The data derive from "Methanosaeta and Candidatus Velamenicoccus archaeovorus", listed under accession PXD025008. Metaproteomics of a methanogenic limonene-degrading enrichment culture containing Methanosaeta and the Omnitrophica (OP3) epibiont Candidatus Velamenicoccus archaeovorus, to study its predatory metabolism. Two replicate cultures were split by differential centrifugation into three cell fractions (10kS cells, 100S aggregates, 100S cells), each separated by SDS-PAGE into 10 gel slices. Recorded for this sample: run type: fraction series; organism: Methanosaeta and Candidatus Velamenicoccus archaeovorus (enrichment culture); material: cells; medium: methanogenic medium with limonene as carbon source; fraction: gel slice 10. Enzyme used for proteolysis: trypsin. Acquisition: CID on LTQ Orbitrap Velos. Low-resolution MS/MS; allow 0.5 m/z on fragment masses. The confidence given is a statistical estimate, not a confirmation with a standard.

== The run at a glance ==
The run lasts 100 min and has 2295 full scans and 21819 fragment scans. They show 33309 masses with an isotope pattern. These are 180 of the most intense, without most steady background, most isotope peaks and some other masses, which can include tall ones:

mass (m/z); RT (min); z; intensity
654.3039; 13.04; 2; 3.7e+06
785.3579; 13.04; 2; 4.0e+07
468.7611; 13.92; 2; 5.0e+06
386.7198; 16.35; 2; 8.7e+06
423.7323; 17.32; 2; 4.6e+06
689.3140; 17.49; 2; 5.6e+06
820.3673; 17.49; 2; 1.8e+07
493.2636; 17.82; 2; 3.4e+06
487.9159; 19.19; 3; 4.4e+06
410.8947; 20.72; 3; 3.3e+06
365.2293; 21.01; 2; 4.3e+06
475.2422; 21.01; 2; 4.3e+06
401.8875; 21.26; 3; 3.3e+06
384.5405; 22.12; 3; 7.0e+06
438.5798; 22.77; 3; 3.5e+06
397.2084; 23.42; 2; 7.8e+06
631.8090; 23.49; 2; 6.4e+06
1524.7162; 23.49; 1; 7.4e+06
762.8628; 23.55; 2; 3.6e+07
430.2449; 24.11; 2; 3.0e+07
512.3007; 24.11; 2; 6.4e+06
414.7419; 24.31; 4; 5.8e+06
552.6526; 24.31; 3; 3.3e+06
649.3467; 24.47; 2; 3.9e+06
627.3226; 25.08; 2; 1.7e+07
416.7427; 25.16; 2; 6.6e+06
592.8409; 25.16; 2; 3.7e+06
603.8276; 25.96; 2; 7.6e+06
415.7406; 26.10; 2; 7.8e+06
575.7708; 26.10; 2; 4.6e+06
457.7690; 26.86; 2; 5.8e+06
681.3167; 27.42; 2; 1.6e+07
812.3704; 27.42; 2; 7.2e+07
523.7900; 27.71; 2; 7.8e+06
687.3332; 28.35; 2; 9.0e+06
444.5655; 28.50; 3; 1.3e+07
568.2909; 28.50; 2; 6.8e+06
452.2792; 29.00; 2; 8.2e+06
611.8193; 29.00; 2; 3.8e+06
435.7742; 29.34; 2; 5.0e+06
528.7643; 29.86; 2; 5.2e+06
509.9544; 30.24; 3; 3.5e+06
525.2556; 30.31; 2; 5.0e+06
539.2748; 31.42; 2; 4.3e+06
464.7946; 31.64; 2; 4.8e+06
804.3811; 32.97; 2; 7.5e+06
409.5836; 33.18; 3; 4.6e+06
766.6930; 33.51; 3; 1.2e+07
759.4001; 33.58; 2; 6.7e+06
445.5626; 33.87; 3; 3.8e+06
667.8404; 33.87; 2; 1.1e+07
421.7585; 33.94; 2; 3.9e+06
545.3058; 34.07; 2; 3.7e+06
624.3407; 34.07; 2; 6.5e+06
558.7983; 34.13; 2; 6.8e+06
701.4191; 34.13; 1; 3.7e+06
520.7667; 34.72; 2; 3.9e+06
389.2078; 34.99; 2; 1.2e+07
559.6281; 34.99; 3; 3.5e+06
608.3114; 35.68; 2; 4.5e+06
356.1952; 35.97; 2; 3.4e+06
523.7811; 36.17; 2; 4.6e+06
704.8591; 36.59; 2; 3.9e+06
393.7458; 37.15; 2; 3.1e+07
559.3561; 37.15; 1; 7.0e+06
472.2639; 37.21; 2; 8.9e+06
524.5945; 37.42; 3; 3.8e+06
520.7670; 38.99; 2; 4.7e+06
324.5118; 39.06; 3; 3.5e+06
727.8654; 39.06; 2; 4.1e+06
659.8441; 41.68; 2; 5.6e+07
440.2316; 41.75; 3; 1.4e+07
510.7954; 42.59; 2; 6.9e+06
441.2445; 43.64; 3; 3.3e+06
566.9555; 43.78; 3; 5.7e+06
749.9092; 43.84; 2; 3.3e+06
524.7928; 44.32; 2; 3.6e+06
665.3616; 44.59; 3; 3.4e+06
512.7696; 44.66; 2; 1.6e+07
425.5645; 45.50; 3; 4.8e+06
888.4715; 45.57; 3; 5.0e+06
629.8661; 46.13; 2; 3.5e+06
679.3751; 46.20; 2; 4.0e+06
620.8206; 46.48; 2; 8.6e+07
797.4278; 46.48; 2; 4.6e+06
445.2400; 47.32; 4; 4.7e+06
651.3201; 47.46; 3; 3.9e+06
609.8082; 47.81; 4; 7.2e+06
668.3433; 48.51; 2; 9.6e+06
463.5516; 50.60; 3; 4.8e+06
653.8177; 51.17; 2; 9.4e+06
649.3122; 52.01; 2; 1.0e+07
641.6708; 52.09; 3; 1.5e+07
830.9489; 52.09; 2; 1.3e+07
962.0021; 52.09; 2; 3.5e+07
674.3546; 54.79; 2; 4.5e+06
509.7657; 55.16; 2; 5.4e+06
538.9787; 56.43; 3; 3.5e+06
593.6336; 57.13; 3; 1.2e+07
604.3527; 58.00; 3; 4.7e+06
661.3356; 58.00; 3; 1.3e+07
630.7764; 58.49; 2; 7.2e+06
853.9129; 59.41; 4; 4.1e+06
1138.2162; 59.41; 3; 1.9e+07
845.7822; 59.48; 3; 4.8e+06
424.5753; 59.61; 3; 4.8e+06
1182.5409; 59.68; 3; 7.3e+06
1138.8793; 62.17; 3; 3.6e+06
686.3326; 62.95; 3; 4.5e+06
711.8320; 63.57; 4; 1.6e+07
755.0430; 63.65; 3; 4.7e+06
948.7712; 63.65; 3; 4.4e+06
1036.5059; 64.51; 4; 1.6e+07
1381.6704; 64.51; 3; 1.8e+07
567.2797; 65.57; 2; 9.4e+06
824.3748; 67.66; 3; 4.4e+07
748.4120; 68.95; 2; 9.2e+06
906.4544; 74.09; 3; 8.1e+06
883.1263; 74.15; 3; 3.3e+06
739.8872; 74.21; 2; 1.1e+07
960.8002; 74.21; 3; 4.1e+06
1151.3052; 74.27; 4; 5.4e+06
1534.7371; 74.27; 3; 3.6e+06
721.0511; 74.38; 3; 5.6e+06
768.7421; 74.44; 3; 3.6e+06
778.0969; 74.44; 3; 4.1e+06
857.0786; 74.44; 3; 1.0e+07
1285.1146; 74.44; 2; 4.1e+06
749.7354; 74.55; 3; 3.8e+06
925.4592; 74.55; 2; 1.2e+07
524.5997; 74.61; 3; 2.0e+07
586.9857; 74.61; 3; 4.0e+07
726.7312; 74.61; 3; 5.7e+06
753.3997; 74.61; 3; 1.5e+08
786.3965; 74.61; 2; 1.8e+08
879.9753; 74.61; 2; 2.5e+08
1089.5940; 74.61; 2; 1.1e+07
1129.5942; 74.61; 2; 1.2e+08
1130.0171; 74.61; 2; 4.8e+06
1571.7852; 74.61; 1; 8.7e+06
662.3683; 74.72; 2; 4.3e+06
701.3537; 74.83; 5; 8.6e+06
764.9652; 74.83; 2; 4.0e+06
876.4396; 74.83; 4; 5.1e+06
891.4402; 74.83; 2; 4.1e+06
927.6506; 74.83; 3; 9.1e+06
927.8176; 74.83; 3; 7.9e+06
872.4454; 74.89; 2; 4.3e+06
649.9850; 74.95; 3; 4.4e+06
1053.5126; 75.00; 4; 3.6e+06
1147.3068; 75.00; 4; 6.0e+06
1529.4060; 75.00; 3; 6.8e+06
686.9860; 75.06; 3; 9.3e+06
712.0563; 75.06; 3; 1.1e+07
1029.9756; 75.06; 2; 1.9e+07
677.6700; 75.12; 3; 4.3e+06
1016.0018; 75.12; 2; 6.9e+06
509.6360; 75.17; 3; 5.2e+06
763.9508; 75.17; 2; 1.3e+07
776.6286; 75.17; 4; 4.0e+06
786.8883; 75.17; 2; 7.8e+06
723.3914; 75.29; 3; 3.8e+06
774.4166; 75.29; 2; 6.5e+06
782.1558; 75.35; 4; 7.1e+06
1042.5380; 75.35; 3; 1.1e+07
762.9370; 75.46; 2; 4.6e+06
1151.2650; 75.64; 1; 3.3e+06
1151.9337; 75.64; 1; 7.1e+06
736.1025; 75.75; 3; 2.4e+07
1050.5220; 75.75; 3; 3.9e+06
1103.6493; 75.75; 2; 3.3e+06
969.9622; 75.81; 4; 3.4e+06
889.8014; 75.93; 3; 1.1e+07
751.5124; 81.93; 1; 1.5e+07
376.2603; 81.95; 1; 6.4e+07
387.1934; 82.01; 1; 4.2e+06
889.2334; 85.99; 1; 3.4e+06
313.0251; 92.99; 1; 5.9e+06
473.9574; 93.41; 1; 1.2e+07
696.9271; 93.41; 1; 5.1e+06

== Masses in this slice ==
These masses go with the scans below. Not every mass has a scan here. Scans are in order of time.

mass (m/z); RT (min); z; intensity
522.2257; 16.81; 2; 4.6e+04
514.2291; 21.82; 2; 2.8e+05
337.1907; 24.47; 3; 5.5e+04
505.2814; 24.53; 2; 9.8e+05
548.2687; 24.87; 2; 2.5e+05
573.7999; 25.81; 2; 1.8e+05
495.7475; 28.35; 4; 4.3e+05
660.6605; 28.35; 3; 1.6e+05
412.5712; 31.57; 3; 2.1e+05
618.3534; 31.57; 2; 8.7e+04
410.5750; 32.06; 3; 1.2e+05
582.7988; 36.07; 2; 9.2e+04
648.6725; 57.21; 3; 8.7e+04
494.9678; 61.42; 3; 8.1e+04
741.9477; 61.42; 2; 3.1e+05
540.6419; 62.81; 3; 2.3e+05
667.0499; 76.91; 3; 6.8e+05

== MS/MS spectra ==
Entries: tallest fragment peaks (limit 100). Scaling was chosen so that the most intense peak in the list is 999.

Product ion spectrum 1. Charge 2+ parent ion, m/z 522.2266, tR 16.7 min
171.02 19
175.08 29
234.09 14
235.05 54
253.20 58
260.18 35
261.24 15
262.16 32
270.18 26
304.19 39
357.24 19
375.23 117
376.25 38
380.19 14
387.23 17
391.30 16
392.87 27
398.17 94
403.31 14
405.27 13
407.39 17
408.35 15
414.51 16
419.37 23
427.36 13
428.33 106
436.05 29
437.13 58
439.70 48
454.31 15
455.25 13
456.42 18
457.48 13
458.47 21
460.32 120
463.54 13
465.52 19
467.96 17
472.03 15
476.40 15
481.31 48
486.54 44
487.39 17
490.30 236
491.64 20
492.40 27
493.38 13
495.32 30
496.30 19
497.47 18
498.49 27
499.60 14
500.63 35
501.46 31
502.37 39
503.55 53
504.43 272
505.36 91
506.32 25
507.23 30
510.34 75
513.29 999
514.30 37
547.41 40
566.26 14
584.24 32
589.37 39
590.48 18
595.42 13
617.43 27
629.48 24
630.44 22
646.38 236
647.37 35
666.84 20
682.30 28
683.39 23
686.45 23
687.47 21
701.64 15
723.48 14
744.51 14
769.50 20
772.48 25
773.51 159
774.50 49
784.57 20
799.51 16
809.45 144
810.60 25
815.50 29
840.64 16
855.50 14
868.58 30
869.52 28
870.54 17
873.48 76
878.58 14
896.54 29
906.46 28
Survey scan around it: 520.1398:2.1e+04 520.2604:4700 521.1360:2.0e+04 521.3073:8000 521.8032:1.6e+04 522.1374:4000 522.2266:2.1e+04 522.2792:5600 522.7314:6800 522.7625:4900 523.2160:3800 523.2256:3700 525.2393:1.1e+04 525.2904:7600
Annotated peaks:
  175.08 y1 +R
  304.19 y2 +E
  460.32 y4 +GV
  589.37 y5 +E
  646.38 y6 +G
  809.45 y7 +Y
  896.54 y8 +S
  235.05 b2 +M[Oxidation]S
  398.17 b3 +Y
  584.24 b5 +GE
  437.13 b4-H2O
  513.29 precursor-H2O++
  590.48 y5 iso1
  647.37 y6 iso1
  810.60 y7 iso1
Interpretation: M[Oxidation]SYGEGVER 0.99

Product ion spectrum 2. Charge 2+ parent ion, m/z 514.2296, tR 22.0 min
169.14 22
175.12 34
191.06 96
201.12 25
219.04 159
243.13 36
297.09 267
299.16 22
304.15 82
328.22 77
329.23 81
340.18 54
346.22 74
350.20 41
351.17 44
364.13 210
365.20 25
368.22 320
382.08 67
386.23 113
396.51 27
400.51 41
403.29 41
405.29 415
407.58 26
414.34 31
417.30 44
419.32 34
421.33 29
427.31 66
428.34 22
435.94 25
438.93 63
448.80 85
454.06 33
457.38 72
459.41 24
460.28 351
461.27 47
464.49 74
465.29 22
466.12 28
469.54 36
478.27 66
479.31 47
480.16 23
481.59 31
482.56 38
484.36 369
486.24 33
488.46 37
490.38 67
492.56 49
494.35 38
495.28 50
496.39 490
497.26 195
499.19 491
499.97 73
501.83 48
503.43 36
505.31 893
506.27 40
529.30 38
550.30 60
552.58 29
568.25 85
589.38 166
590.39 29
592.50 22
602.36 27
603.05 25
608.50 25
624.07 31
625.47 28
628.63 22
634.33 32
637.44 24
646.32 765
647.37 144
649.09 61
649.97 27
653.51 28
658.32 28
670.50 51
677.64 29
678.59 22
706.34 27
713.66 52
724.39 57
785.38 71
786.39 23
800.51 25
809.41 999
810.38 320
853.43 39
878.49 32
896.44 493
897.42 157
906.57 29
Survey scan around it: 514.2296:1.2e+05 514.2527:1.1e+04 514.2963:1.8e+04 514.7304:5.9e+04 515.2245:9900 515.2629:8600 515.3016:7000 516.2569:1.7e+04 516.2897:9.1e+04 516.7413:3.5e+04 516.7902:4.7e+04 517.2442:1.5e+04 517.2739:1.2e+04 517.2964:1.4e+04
Relative to scan 1, this peptide measures about 15.99 Da lighter. The peaks in common include scan 1's y1, y2, y4, y5, y6, y7 and y8. Moved by the same mass: scan 1's b2 to 219.04, b3 to 382.08, b5 to 568.25.
Annotated peaks:
  175.12 y1 +R
  304.15 y2 +E
  403.29 y3 +V
  460.28 y4 +G
  589.38 y5 +E
  646.32 y6 +G
  809.41 y7 +Y
  405.29 y7++
  896.44 y8 +S
  448.80 y8++
  219.04 b2 +MS
  382.08 b3 +Y
  568.25 b5 +GE
  724.39 b7 +GV
  853.43 b8 +E
  386.23 y3-NH3
  201.12 b2-H2O
  364.13 b3-H2O
  550.30 b5-H2O
  706.34 b7-H2O
  191.06 a2
  505.31 precursor-H2O++
  365.20 b3-H2O iso1
  461.27 y4 iso1
  590.39 y5 iso1
  647.37 y6 iso1
  810.38 y7 iso1
  897.42 y8 iso1
Interpretation: MSYGEGVER 0.99

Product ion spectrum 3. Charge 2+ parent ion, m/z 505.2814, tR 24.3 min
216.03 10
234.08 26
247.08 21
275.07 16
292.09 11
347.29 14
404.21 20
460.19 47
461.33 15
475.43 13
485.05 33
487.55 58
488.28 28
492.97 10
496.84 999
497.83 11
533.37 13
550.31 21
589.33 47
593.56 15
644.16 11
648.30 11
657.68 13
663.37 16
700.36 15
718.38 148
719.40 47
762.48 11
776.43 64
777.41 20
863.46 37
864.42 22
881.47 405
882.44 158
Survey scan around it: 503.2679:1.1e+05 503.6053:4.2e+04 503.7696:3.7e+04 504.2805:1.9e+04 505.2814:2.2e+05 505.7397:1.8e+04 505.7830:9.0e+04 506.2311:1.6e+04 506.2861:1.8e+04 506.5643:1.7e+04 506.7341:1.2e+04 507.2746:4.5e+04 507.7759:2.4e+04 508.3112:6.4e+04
Annotated peaks:
  234.08 y2 +SK
  460.19 y4 +LL
  589.33 y5 +E
  718.38 y6 +E
  881.47 y7 +Y
  550.31 b4
  663.37 b5 +L
  776.43 b6 +L
  461.33 y4 iso1
  719.40 y6 iso1
  777.41 b6 iso1
  882.44 y7 iso1
Interpretation: KYEELLSK 0.99

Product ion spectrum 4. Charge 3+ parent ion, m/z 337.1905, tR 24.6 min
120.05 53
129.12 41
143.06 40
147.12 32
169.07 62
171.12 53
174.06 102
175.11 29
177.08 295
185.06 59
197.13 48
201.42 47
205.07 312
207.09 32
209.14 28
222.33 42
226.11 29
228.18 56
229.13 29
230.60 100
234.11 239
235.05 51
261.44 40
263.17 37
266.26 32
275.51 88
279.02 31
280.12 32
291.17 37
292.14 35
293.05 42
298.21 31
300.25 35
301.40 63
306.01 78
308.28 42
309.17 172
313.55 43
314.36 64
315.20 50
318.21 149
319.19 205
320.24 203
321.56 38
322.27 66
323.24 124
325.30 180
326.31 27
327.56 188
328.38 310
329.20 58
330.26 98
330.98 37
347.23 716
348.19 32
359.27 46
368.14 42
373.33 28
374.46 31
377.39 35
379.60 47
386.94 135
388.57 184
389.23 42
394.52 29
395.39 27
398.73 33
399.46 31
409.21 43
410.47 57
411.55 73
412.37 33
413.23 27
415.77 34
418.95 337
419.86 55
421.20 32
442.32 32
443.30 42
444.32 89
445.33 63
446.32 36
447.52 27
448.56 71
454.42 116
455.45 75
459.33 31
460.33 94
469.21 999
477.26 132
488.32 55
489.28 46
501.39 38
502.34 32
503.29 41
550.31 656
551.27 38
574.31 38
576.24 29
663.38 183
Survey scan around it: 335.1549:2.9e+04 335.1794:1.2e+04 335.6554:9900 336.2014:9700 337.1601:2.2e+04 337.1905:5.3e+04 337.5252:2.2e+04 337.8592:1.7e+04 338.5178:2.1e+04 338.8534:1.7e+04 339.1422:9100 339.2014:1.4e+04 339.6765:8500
The same neutral mass as scan 3, in a different charge state and at about the same time. Recurring here: scan 3's b4, b5, y2 and y4.
Annotated peaks:
  147.12 y1 +K
  234.11 y2 +S
  347.23 y3 +L
  460.33 y4 +L
  230.60 y4++
  421.20 b3 +KYE
  550.31 b4 +E
  275.51 b4++
  663.38 b5 +L
  330.26 y3-NH3
  323.24 b5-H2O++
  551.27 b4 iso1
Interpretation: KYEELLSK 0.99

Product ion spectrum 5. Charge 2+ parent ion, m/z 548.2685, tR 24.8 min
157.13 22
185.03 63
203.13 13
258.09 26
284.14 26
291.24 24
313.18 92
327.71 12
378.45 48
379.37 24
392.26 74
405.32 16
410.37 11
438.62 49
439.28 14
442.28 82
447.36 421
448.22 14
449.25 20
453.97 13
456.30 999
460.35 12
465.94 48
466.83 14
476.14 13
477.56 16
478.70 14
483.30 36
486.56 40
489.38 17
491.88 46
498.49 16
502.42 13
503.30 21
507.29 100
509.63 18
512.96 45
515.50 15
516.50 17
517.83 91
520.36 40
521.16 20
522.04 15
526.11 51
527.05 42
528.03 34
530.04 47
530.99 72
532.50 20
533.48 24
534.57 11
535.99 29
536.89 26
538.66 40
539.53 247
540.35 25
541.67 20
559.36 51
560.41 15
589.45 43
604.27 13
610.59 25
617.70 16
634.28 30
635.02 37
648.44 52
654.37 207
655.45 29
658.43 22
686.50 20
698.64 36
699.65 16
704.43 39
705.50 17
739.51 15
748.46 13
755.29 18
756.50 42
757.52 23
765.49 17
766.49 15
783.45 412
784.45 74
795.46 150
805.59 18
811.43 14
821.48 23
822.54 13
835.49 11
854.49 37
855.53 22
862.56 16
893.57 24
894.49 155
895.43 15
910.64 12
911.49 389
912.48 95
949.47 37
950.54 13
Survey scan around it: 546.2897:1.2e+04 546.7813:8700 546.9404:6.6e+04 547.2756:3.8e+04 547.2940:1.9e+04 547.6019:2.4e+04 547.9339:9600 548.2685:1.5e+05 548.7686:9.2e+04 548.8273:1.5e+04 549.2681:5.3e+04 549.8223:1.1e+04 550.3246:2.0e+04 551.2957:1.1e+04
Annotated peaks:
  291.24 y3 +GSK
  392.26 y4 +T
  507.29 y5 +D
  654.37 y6 +F
  783.45 y7 +E
  911.49 y8 +Q
  456.30 y8++
  313.18 b3 +AIQ
  442.28 b4 +E
  589.45 b5 +F
  704.43 b6 +D
  949.47 b9 +TGS
  894.49 y8-NH3
  447.36 y8-H2O++
  157.13 a2
  539.53 precursor-H2O++
  655.45 y6 iso1
  705.50 b6 iso1
  784.45 y7 iso1
  895.43 y8-NH3 iso1
  912.48 y8 iso1
  950.54 b9 iso1
Interpretation: AIQEFDTGSK 0.99

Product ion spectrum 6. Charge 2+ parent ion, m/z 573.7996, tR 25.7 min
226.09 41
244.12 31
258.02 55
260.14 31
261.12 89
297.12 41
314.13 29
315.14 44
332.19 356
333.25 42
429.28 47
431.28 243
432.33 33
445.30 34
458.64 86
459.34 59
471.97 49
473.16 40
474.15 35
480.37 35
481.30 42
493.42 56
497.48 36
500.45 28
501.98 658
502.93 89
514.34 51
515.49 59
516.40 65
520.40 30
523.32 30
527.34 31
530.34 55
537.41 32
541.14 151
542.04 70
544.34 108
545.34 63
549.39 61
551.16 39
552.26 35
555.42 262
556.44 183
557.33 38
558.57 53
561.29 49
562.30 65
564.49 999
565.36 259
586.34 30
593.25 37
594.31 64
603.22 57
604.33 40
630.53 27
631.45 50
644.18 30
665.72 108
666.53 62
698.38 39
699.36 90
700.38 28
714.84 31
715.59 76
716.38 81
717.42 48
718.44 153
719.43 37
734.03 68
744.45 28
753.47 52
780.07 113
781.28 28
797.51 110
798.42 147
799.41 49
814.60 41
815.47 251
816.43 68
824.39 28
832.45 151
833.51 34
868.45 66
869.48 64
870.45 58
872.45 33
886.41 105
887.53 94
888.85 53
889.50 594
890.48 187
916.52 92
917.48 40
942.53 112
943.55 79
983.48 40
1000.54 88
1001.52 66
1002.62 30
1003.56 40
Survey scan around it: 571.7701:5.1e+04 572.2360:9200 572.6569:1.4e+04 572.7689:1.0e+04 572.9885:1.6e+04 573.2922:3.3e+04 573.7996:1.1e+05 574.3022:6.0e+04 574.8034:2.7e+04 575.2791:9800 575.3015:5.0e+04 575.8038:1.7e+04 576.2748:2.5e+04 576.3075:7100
Annotated peaks:
  261.12 y2 +NK
  332.19 y3 +A
  431.28 y4 +V
  544.34 y5 +I
  718.44 y6 +C[Propionamide]
  832.45 y7 +N
  889.50 y8 +G
  501.98 y9++ +I
  429.28 b5
  603.22 b6 +C[Propionamide]
  716.38 b7 +I
  815.47 b8 +V
  886.41 b9 +A
  1000.54 b10 +N
  244.12 y2-NH3
  527.34 y5-NH3
  872.45 y8-NH3
  297.12 b4-H2O
  698.38 b7-H2O
  699.36 b7-NH3
  797.51 b8-H2O
  798.42 b8-NH3
  868.45 b9-H2O
  983.48 b10-NH3
  564.49 precursor-H2O++
  432.33 y4 iso1
  717.42 b7 iso1
  719.43 y6 iso1
  799.41 b8-NH3 iso1
  816.43 b8 iso1
  833.51 y7 iso1
  890.48 y8 iso1
  1001.52 b10 iso1
Interpretation: SGIGNC[Propionamide]IVANK 0.99

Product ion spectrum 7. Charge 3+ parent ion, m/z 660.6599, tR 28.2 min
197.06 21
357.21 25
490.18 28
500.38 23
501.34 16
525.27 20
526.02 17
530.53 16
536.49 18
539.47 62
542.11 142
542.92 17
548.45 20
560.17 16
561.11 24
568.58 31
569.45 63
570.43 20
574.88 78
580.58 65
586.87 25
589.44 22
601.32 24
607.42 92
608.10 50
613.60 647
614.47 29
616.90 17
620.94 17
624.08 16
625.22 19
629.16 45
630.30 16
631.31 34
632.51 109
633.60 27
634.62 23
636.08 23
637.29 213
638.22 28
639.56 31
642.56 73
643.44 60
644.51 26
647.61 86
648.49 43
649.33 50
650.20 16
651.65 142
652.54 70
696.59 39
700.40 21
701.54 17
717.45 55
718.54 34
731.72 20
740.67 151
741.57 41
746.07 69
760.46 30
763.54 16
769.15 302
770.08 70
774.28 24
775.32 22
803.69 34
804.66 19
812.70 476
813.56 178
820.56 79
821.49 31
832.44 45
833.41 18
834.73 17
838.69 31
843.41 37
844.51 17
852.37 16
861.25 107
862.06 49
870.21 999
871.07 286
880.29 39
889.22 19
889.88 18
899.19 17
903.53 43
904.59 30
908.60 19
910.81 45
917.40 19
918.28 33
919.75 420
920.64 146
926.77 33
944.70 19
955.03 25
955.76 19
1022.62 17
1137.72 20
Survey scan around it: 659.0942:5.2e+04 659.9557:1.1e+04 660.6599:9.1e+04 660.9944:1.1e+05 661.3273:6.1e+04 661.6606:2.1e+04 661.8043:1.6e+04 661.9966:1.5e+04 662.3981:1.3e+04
Annotated peaks:
  490.18 y5
  589.44 y6 +V
  717.45 y7 +Q
  832.44 y8 +D
  903.53 y9 +A
  569.45 y11++ +PH
  647.61 y12++ +R
  740.67 y13++ +W
  769.15 y14++ +G
  812.70 y15++ +S
  542.11 y15+++
  870.21 y16++ +D
  919.75 y17++ +V
  613.60 y17+++
  955.03 y18++ +A
  637.29 y18+++
  357.21 b4
  843.41 b8
  632.51 b12++
  607.42 y17-H2O+++
  861.25 y16-H2O++ or y16-NH3++
  718.54 y7 iso1
  833.41 y8 iso1
  844.51 b8 iso1
  904.59 y9 iso1
Interpretation: AAVDSGWRPHADQVGQTGK 0.99

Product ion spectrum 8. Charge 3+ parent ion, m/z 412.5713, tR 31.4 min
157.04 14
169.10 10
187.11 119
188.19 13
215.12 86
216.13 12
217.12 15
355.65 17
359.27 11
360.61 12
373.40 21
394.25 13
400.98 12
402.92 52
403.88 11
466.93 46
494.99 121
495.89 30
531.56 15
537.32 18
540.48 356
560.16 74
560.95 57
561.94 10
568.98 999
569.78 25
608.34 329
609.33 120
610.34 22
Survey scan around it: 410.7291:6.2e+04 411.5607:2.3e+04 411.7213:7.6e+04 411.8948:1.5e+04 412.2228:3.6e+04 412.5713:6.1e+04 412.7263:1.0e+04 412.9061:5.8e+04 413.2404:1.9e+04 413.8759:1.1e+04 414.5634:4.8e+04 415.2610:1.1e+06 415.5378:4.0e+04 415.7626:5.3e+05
Annotated peaks:
  466.93 y8++
  540.48 y9++ +F
  568.98 y10++ +G
  373.40 b7++
  494.99 b9++ +DQ
Interpretation: VGFTVLKDQTK 0.99

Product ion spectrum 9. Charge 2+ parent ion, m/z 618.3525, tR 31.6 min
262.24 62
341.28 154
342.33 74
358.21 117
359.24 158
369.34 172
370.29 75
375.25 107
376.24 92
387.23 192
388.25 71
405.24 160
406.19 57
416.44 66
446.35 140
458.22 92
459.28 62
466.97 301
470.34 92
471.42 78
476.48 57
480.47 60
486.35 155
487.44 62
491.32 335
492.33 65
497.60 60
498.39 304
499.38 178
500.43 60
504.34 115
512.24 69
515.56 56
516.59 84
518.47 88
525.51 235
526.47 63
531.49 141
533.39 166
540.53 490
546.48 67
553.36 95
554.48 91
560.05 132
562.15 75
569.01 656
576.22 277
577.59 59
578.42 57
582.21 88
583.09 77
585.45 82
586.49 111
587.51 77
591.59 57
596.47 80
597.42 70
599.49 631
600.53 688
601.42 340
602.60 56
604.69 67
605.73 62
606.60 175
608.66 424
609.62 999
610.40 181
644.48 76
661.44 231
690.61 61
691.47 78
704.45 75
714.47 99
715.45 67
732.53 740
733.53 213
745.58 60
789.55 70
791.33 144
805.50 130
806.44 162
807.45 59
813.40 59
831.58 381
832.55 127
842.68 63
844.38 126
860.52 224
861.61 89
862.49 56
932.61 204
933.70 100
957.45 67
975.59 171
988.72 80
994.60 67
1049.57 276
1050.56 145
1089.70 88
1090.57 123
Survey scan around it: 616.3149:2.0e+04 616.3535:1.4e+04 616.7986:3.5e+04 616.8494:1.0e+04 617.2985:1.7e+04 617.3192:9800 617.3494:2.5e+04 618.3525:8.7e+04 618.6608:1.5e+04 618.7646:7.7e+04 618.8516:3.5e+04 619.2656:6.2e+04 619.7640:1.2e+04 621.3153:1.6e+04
Same neutral mass as scan 8, in a different charge state and at about the same time. Recurring here: that scan's y8++, y9++ and y10++.
Annotated peaks:
  376.24 y3 +QTK
  491.32 y4 +D
  732.53 y6 +LK
  831.58 y7 +V
  416.44 y7++
  932.61 y8 +T
  466.97 y8++
  540.53 y9++ +F
  569.01 y10++ +G
  405.24 b4
  504.34 b5 +V
  745.58 b7 +LK
  860.52 b8 +D
  988.72 b9 +Q
  1089.70 b10 +T
  359.24 y3-NH3
  714.47 y6-H2O
  387.23 b4-H2O
  486.35 b5-H2O
  599.49 b6-H2O
  609.62 precursor-H2O++
  406.19 b4 iso1
  487.44 b5-H2O iso1
  492.33 y4 iso1
  733.53 y6 iso1
  832.55 y7 iso1
  861.61 b8 iso1
  933.70 y8 iso1
Interpretation: VGFTVLKDQTK 0.99

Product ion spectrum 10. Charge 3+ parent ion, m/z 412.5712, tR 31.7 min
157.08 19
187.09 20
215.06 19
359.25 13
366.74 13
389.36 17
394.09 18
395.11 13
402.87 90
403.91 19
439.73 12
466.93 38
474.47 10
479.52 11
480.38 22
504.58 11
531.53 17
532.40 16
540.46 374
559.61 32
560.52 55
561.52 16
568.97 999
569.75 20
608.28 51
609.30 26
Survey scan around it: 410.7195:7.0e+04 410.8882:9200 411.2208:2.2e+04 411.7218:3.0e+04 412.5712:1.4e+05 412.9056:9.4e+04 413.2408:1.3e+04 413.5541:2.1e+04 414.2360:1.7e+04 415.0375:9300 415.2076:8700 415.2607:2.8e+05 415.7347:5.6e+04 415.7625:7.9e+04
The same precursor as scan 8 and at about the same time. The peaks in common include that scan's y8++, y9++ and y10++.
Annotated peaks:
  466.93 y8++
  540.46 y9++ +F
  568.97 y10++ +G
Interpretation: VGFTVLKDQTK 0.90

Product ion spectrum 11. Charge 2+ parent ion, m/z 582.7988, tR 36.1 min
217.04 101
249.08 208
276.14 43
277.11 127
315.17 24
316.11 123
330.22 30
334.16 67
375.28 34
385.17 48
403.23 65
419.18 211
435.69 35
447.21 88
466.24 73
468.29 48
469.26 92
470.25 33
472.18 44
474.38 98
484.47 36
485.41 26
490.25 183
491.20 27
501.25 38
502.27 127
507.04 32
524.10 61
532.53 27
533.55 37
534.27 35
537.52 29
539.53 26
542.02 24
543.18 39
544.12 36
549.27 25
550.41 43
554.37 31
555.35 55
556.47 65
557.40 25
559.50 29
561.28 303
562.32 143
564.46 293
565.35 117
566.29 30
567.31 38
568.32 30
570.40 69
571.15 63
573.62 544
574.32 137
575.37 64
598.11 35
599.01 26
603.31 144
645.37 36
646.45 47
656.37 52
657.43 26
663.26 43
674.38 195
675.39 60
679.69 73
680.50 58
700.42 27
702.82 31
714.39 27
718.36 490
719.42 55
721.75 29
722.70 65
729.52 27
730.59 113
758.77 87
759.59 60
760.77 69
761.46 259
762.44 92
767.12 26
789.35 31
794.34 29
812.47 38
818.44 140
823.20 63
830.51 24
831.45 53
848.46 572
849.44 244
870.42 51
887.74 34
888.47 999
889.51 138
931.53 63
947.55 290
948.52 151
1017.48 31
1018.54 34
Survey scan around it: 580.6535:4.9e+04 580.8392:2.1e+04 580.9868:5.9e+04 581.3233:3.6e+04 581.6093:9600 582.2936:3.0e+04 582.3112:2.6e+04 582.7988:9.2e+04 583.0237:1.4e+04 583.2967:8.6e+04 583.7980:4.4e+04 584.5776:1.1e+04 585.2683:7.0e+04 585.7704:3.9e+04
Annotated peaks:
  276.14 y2 +TR
  502.27 y4 +PE
  603.31 y5 +T
  718.36 y6 +D
  831.45 y7 +I
  888.47 y8 +G
  277.11 b2 +YI
  334.16 b3 +G
  447.21 b4 +I
  562.32 b5 +D
  663.26 b6 +T
  700.42 y6-H2O
  870.42 y8-H2O
  316.11 b3-H2O
  645.37 b6-H2O
  249.08 a2
  573.62 precursor-H2O++
  719.42 y6 iso1
Interpretation: YIGIDTPETR 0.99

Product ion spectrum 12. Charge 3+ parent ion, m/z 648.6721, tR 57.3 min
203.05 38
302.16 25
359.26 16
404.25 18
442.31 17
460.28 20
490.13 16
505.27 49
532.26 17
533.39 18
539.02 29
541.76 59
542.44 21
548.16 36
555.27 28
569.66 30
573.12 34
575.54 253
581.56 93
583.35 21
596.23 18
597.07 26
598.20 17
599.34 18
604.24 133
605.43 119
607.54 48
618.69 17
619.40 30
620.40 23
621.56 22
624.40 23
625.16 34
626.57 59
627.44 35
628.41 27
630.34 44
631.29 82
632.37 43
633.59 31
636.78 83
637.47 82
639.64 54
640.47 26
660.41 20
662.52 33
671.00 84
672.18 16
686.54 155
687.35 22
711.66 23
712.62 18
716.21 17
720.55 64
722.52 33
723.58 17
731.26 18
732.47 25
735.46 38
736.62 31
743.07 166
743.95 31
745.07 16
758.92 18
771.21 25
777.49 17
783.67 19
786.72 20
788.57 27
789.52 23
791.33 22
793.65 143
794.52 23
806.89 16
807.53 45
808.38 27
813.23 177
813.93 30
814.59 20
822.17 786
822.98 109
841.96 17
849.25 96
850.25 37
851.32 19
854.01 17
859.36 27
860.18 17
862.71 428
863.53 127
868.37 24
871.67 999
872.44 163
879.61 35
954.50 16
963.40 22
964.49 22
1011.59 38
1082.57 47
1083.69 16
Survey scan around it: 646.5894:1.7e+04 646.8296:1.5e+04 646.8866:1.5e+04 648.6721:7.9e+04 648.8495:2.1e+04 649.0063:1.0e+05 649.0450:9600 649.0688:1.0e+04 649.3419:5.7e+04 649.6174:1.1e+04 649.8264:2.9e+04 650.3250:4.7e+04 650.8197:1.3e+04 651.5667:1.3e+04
Annotated peaks:
  505.27 y5
  604.24 y6 +V
  735.46 y7 +M
  686.54 y13++
  743.07 y14++ +L
  793.65 y15++ +T
  822.17 y16++ +G
  871.67 y17++ +V
  581.56 y17+++
  203.05 b2 +AM
  302.16 b3 +V
  573.12 b6 +GTL
  868.37 b9 +ASH
  671.00 b13++
  575.54 y17-H2O+++ or y17-NH3+++
  813.23 y16-H2O++ or y16-NH3++
  849.25 y8 or b17++
  862.71 y17-H2O++ or y17-NH3++
Interpretation: AMVGTLASHINNMVTGVTK 0.99

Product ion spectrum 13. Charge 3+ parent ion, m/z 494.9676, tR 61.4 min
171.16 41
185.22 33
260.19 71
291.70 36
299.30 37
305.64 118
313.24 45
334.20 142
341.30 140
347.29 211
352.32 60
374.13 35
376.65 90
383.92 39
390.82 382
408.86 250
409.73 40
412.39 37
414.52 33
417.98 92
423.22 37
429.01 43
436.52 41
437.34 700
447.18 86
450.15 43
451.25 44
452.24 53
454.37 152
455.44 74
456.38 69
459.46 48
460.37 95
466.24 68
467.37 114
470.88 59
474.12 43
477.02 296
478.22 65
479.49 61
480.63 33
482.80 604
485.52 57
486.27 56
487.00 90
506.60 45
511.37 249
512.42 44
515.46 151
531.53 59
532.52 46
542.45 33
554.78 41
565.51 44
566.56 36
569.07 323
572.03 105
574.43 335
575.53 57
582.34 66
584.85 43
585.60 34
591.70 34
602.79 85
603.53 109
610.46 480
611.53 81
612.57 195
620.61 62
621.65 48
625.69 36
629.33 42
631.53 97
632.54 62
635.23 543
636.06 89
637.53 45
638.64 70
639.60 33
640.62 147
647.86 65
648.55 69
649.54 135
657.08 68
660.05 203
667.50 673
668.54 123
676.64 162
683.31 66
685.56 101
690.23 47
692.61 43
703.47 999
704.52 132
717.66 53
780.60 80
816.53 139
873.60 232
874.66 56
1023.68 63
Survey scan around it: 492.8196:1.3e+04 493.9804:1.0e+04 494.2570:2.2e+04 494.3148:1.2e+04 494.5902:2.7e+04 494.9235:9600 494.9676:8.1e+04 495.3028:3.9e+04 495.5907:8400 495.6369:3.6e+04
Annotated peaks:
  260.19 y2 +IK
  347.29 y3 +S
  460.37 y4 +I
  574.43 y5 +N
  703.47 y6 +E
  816.53 y7 +I
  408.86 y7++
  873.60 y8 +G
  437.34 y8++
  487.00 y9++ +V
  515.46 y10++ +G
  572.03 y11++ +L
  657.08 y13++ +AV
  685.56 y14++ +G
  171.16 b2 +IG
  341.30 b4 +AV
  454.37 b5 +L
  511.37 b6 +G
  610.46 b7 +V
  305.64 b7++
  667.50 b8 +G
  334.20 b8++
  780.60 b9 +I
  390.82 b9++
  1023.68 b11 +EN
  569.07 b12++ +I
  676.64 y14-H2O++
  603.53 b13-H2O++
  660.05 b14-H2O++
  612.57 b13++ or y12-H2O++
  575.53 y5 iso1
  611.53 b7 iso1
  668.54 b8 iso1
  704.52 y6 iso1
  874.66 y8 iso1
Interpretation: IGAVLGVGIENISIK 0.99

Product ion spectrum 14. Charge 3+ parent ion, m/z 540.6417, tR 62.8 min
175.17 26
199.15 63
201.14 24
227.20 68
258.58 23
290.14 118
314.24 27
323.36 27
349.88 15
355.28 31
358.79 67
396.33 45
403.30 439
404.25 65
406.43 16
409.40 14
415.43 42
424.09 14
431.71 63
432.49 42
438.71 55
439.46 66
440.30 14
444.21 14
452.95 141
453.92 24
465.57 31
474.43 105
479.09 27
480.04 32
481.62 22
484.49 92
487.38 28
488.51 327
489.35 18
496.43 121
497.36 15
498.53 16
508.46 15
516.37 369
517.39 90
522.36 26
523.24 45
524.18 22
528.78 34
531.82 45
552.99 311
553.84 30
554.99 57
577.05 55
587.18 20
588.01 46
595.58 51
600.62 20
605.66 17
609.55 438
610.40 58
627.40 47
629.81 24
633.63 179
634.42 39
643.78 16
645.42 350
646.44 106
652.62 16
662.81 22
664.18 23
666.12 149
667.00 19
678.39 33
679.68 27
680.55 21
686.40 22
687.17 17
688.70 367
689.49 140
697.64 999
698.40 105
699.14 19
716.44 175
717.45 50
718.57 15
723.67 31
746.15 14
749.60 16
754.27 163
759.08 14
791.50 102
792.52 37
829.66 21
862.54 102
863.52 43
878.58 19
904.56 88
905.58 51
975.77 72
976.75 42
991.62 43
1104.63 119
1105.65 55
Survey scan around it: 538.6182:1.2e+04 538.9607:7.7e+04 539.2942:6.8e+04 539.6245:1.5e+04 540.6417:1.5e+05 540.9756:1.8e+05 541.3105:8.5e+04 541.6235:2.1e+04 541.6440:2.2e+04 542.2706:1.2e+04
Annotated peaks:
  175.17 y1 +R
  290.14 y2 +D
  403.30 y3 +L
  516.37 y4 +I
  645.42 y5 +E
  716.44 y6 +A
  358.79 y6++
  829.66 y7 +L
  415.43 y7++
  577.05 y10++ +HGE
  633.63 y11++ +I
  697.64 y12++ +Q
  754.27 y13++ +L
  227.20 b2 +LL
  355.28 b3 +Q
  791.50 b7
  396.33 b7++
  904.56 b8 +L
  452.95 b8++
  488.51 b9++ +A
  1104.63 b10 +E
  552.99 b10++
  609.55 b11++ +I
  666.12 b12++ +L
  627.40 y5-H2O
  404.25 y3 iso1
  517.39 y4 iso1
  646.44 y5 iso1
  717.45 y6 iso1
  792.52 b7 iso1
  905.58 b8 iso1
  1105.65 b10 iso1
Interpretation: LLQIHGELAEILDR 0.99

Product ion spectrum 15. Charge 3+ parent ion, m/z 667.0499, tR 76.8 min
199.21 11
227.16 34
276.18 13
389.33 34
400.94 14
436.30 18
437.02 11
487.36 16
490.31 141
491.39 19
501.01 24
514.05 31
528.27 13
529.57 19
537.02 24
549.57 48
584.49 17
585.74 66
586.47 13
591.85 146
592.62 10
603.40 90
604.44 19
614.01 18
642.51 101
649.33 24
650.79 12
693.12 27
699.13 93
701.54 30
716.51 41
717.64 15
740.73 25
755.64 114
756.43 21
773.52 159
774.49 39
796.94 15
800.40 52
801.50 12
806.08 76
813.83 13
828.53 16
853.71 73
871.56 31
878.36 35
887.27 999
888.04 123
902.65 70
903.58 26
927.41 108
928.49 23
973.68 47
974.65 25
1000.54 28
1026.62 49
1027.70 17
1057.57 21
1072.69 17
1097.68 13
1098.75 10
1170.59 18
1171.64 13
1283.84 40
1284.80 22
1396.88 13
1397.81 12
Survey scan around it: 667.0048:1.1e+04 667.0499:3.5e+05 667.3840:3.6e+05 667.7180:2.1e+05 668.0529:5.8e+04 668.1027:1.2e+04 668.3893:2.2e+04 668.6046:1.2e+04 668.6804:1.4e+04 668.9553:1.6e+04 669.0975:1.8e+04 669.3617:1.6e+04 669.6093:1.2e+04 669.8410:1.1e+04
Annotated peaks:
  389.33 y3 +LEK
  490.31 y4 +T
  603.40 y5 +I
  716.51 y6 +L
  773.52 y7 +G
  902.65 y8 +E
  973.68 y9 +A
  1072.69 y10 +V
  537.02 y10++
  887.27 y16++
  227.16 b2 +IL
  828.53 b7
  1026.62 b9 +VV
  514.05 b9++
  1097.68 b10 +A
  549.57 b10++
  642.51 b12++ +EG
  699.13 b13++ +L
  755.64 b14++ +I
  806.08 b15++ +T
  853.71 b16-H2O++
  927.41 b8 or b17++
  491.39 y4 iso1
  604.44 y5 iso1
  717.64 y6 iso1
  774.49 y7 iso1
  903.58 y8 iso1
  974.65 y9 iso1
  1027.70 b9 iso1
  1098.75 b10 iso1
Interpretation: ILPFLDEVVAEGLITLEK 0.99

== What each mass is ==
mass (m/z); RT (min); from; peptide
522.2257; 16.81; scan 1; M[Oxidation]SYGEGVER
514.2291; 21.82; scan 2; MSYGEGVER
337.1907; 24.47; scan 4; KYEELLSK
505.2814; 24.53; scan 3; KYEELLSK
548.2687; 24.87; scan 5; AIQEFDTGSK
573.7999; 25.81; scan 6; SGIGNC[Propionamide]IVANK
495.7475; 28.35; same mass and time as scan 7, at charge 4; AAVDSGWRPHADQVGQTGK
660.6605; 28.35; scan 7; AAVDSGWRPHADQVGQTGK
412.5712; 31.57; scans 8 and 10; VGFTVLKDQTK
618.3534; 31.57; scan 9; VGFTVLKDQTK
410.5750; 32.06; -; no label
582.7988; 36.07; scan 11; YIGIDTPETR
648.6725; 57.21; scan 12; AMVGTLASHINNMVTGVTK
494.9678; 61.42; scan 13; IGAVLGVGIENISIK
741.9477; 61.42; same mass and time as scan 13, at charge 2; IGAVLGVGIENISIK
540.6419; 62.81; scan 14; LLQIHGELAEILDR
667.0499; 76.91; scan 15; ILPFLDEVVAEGLITLEK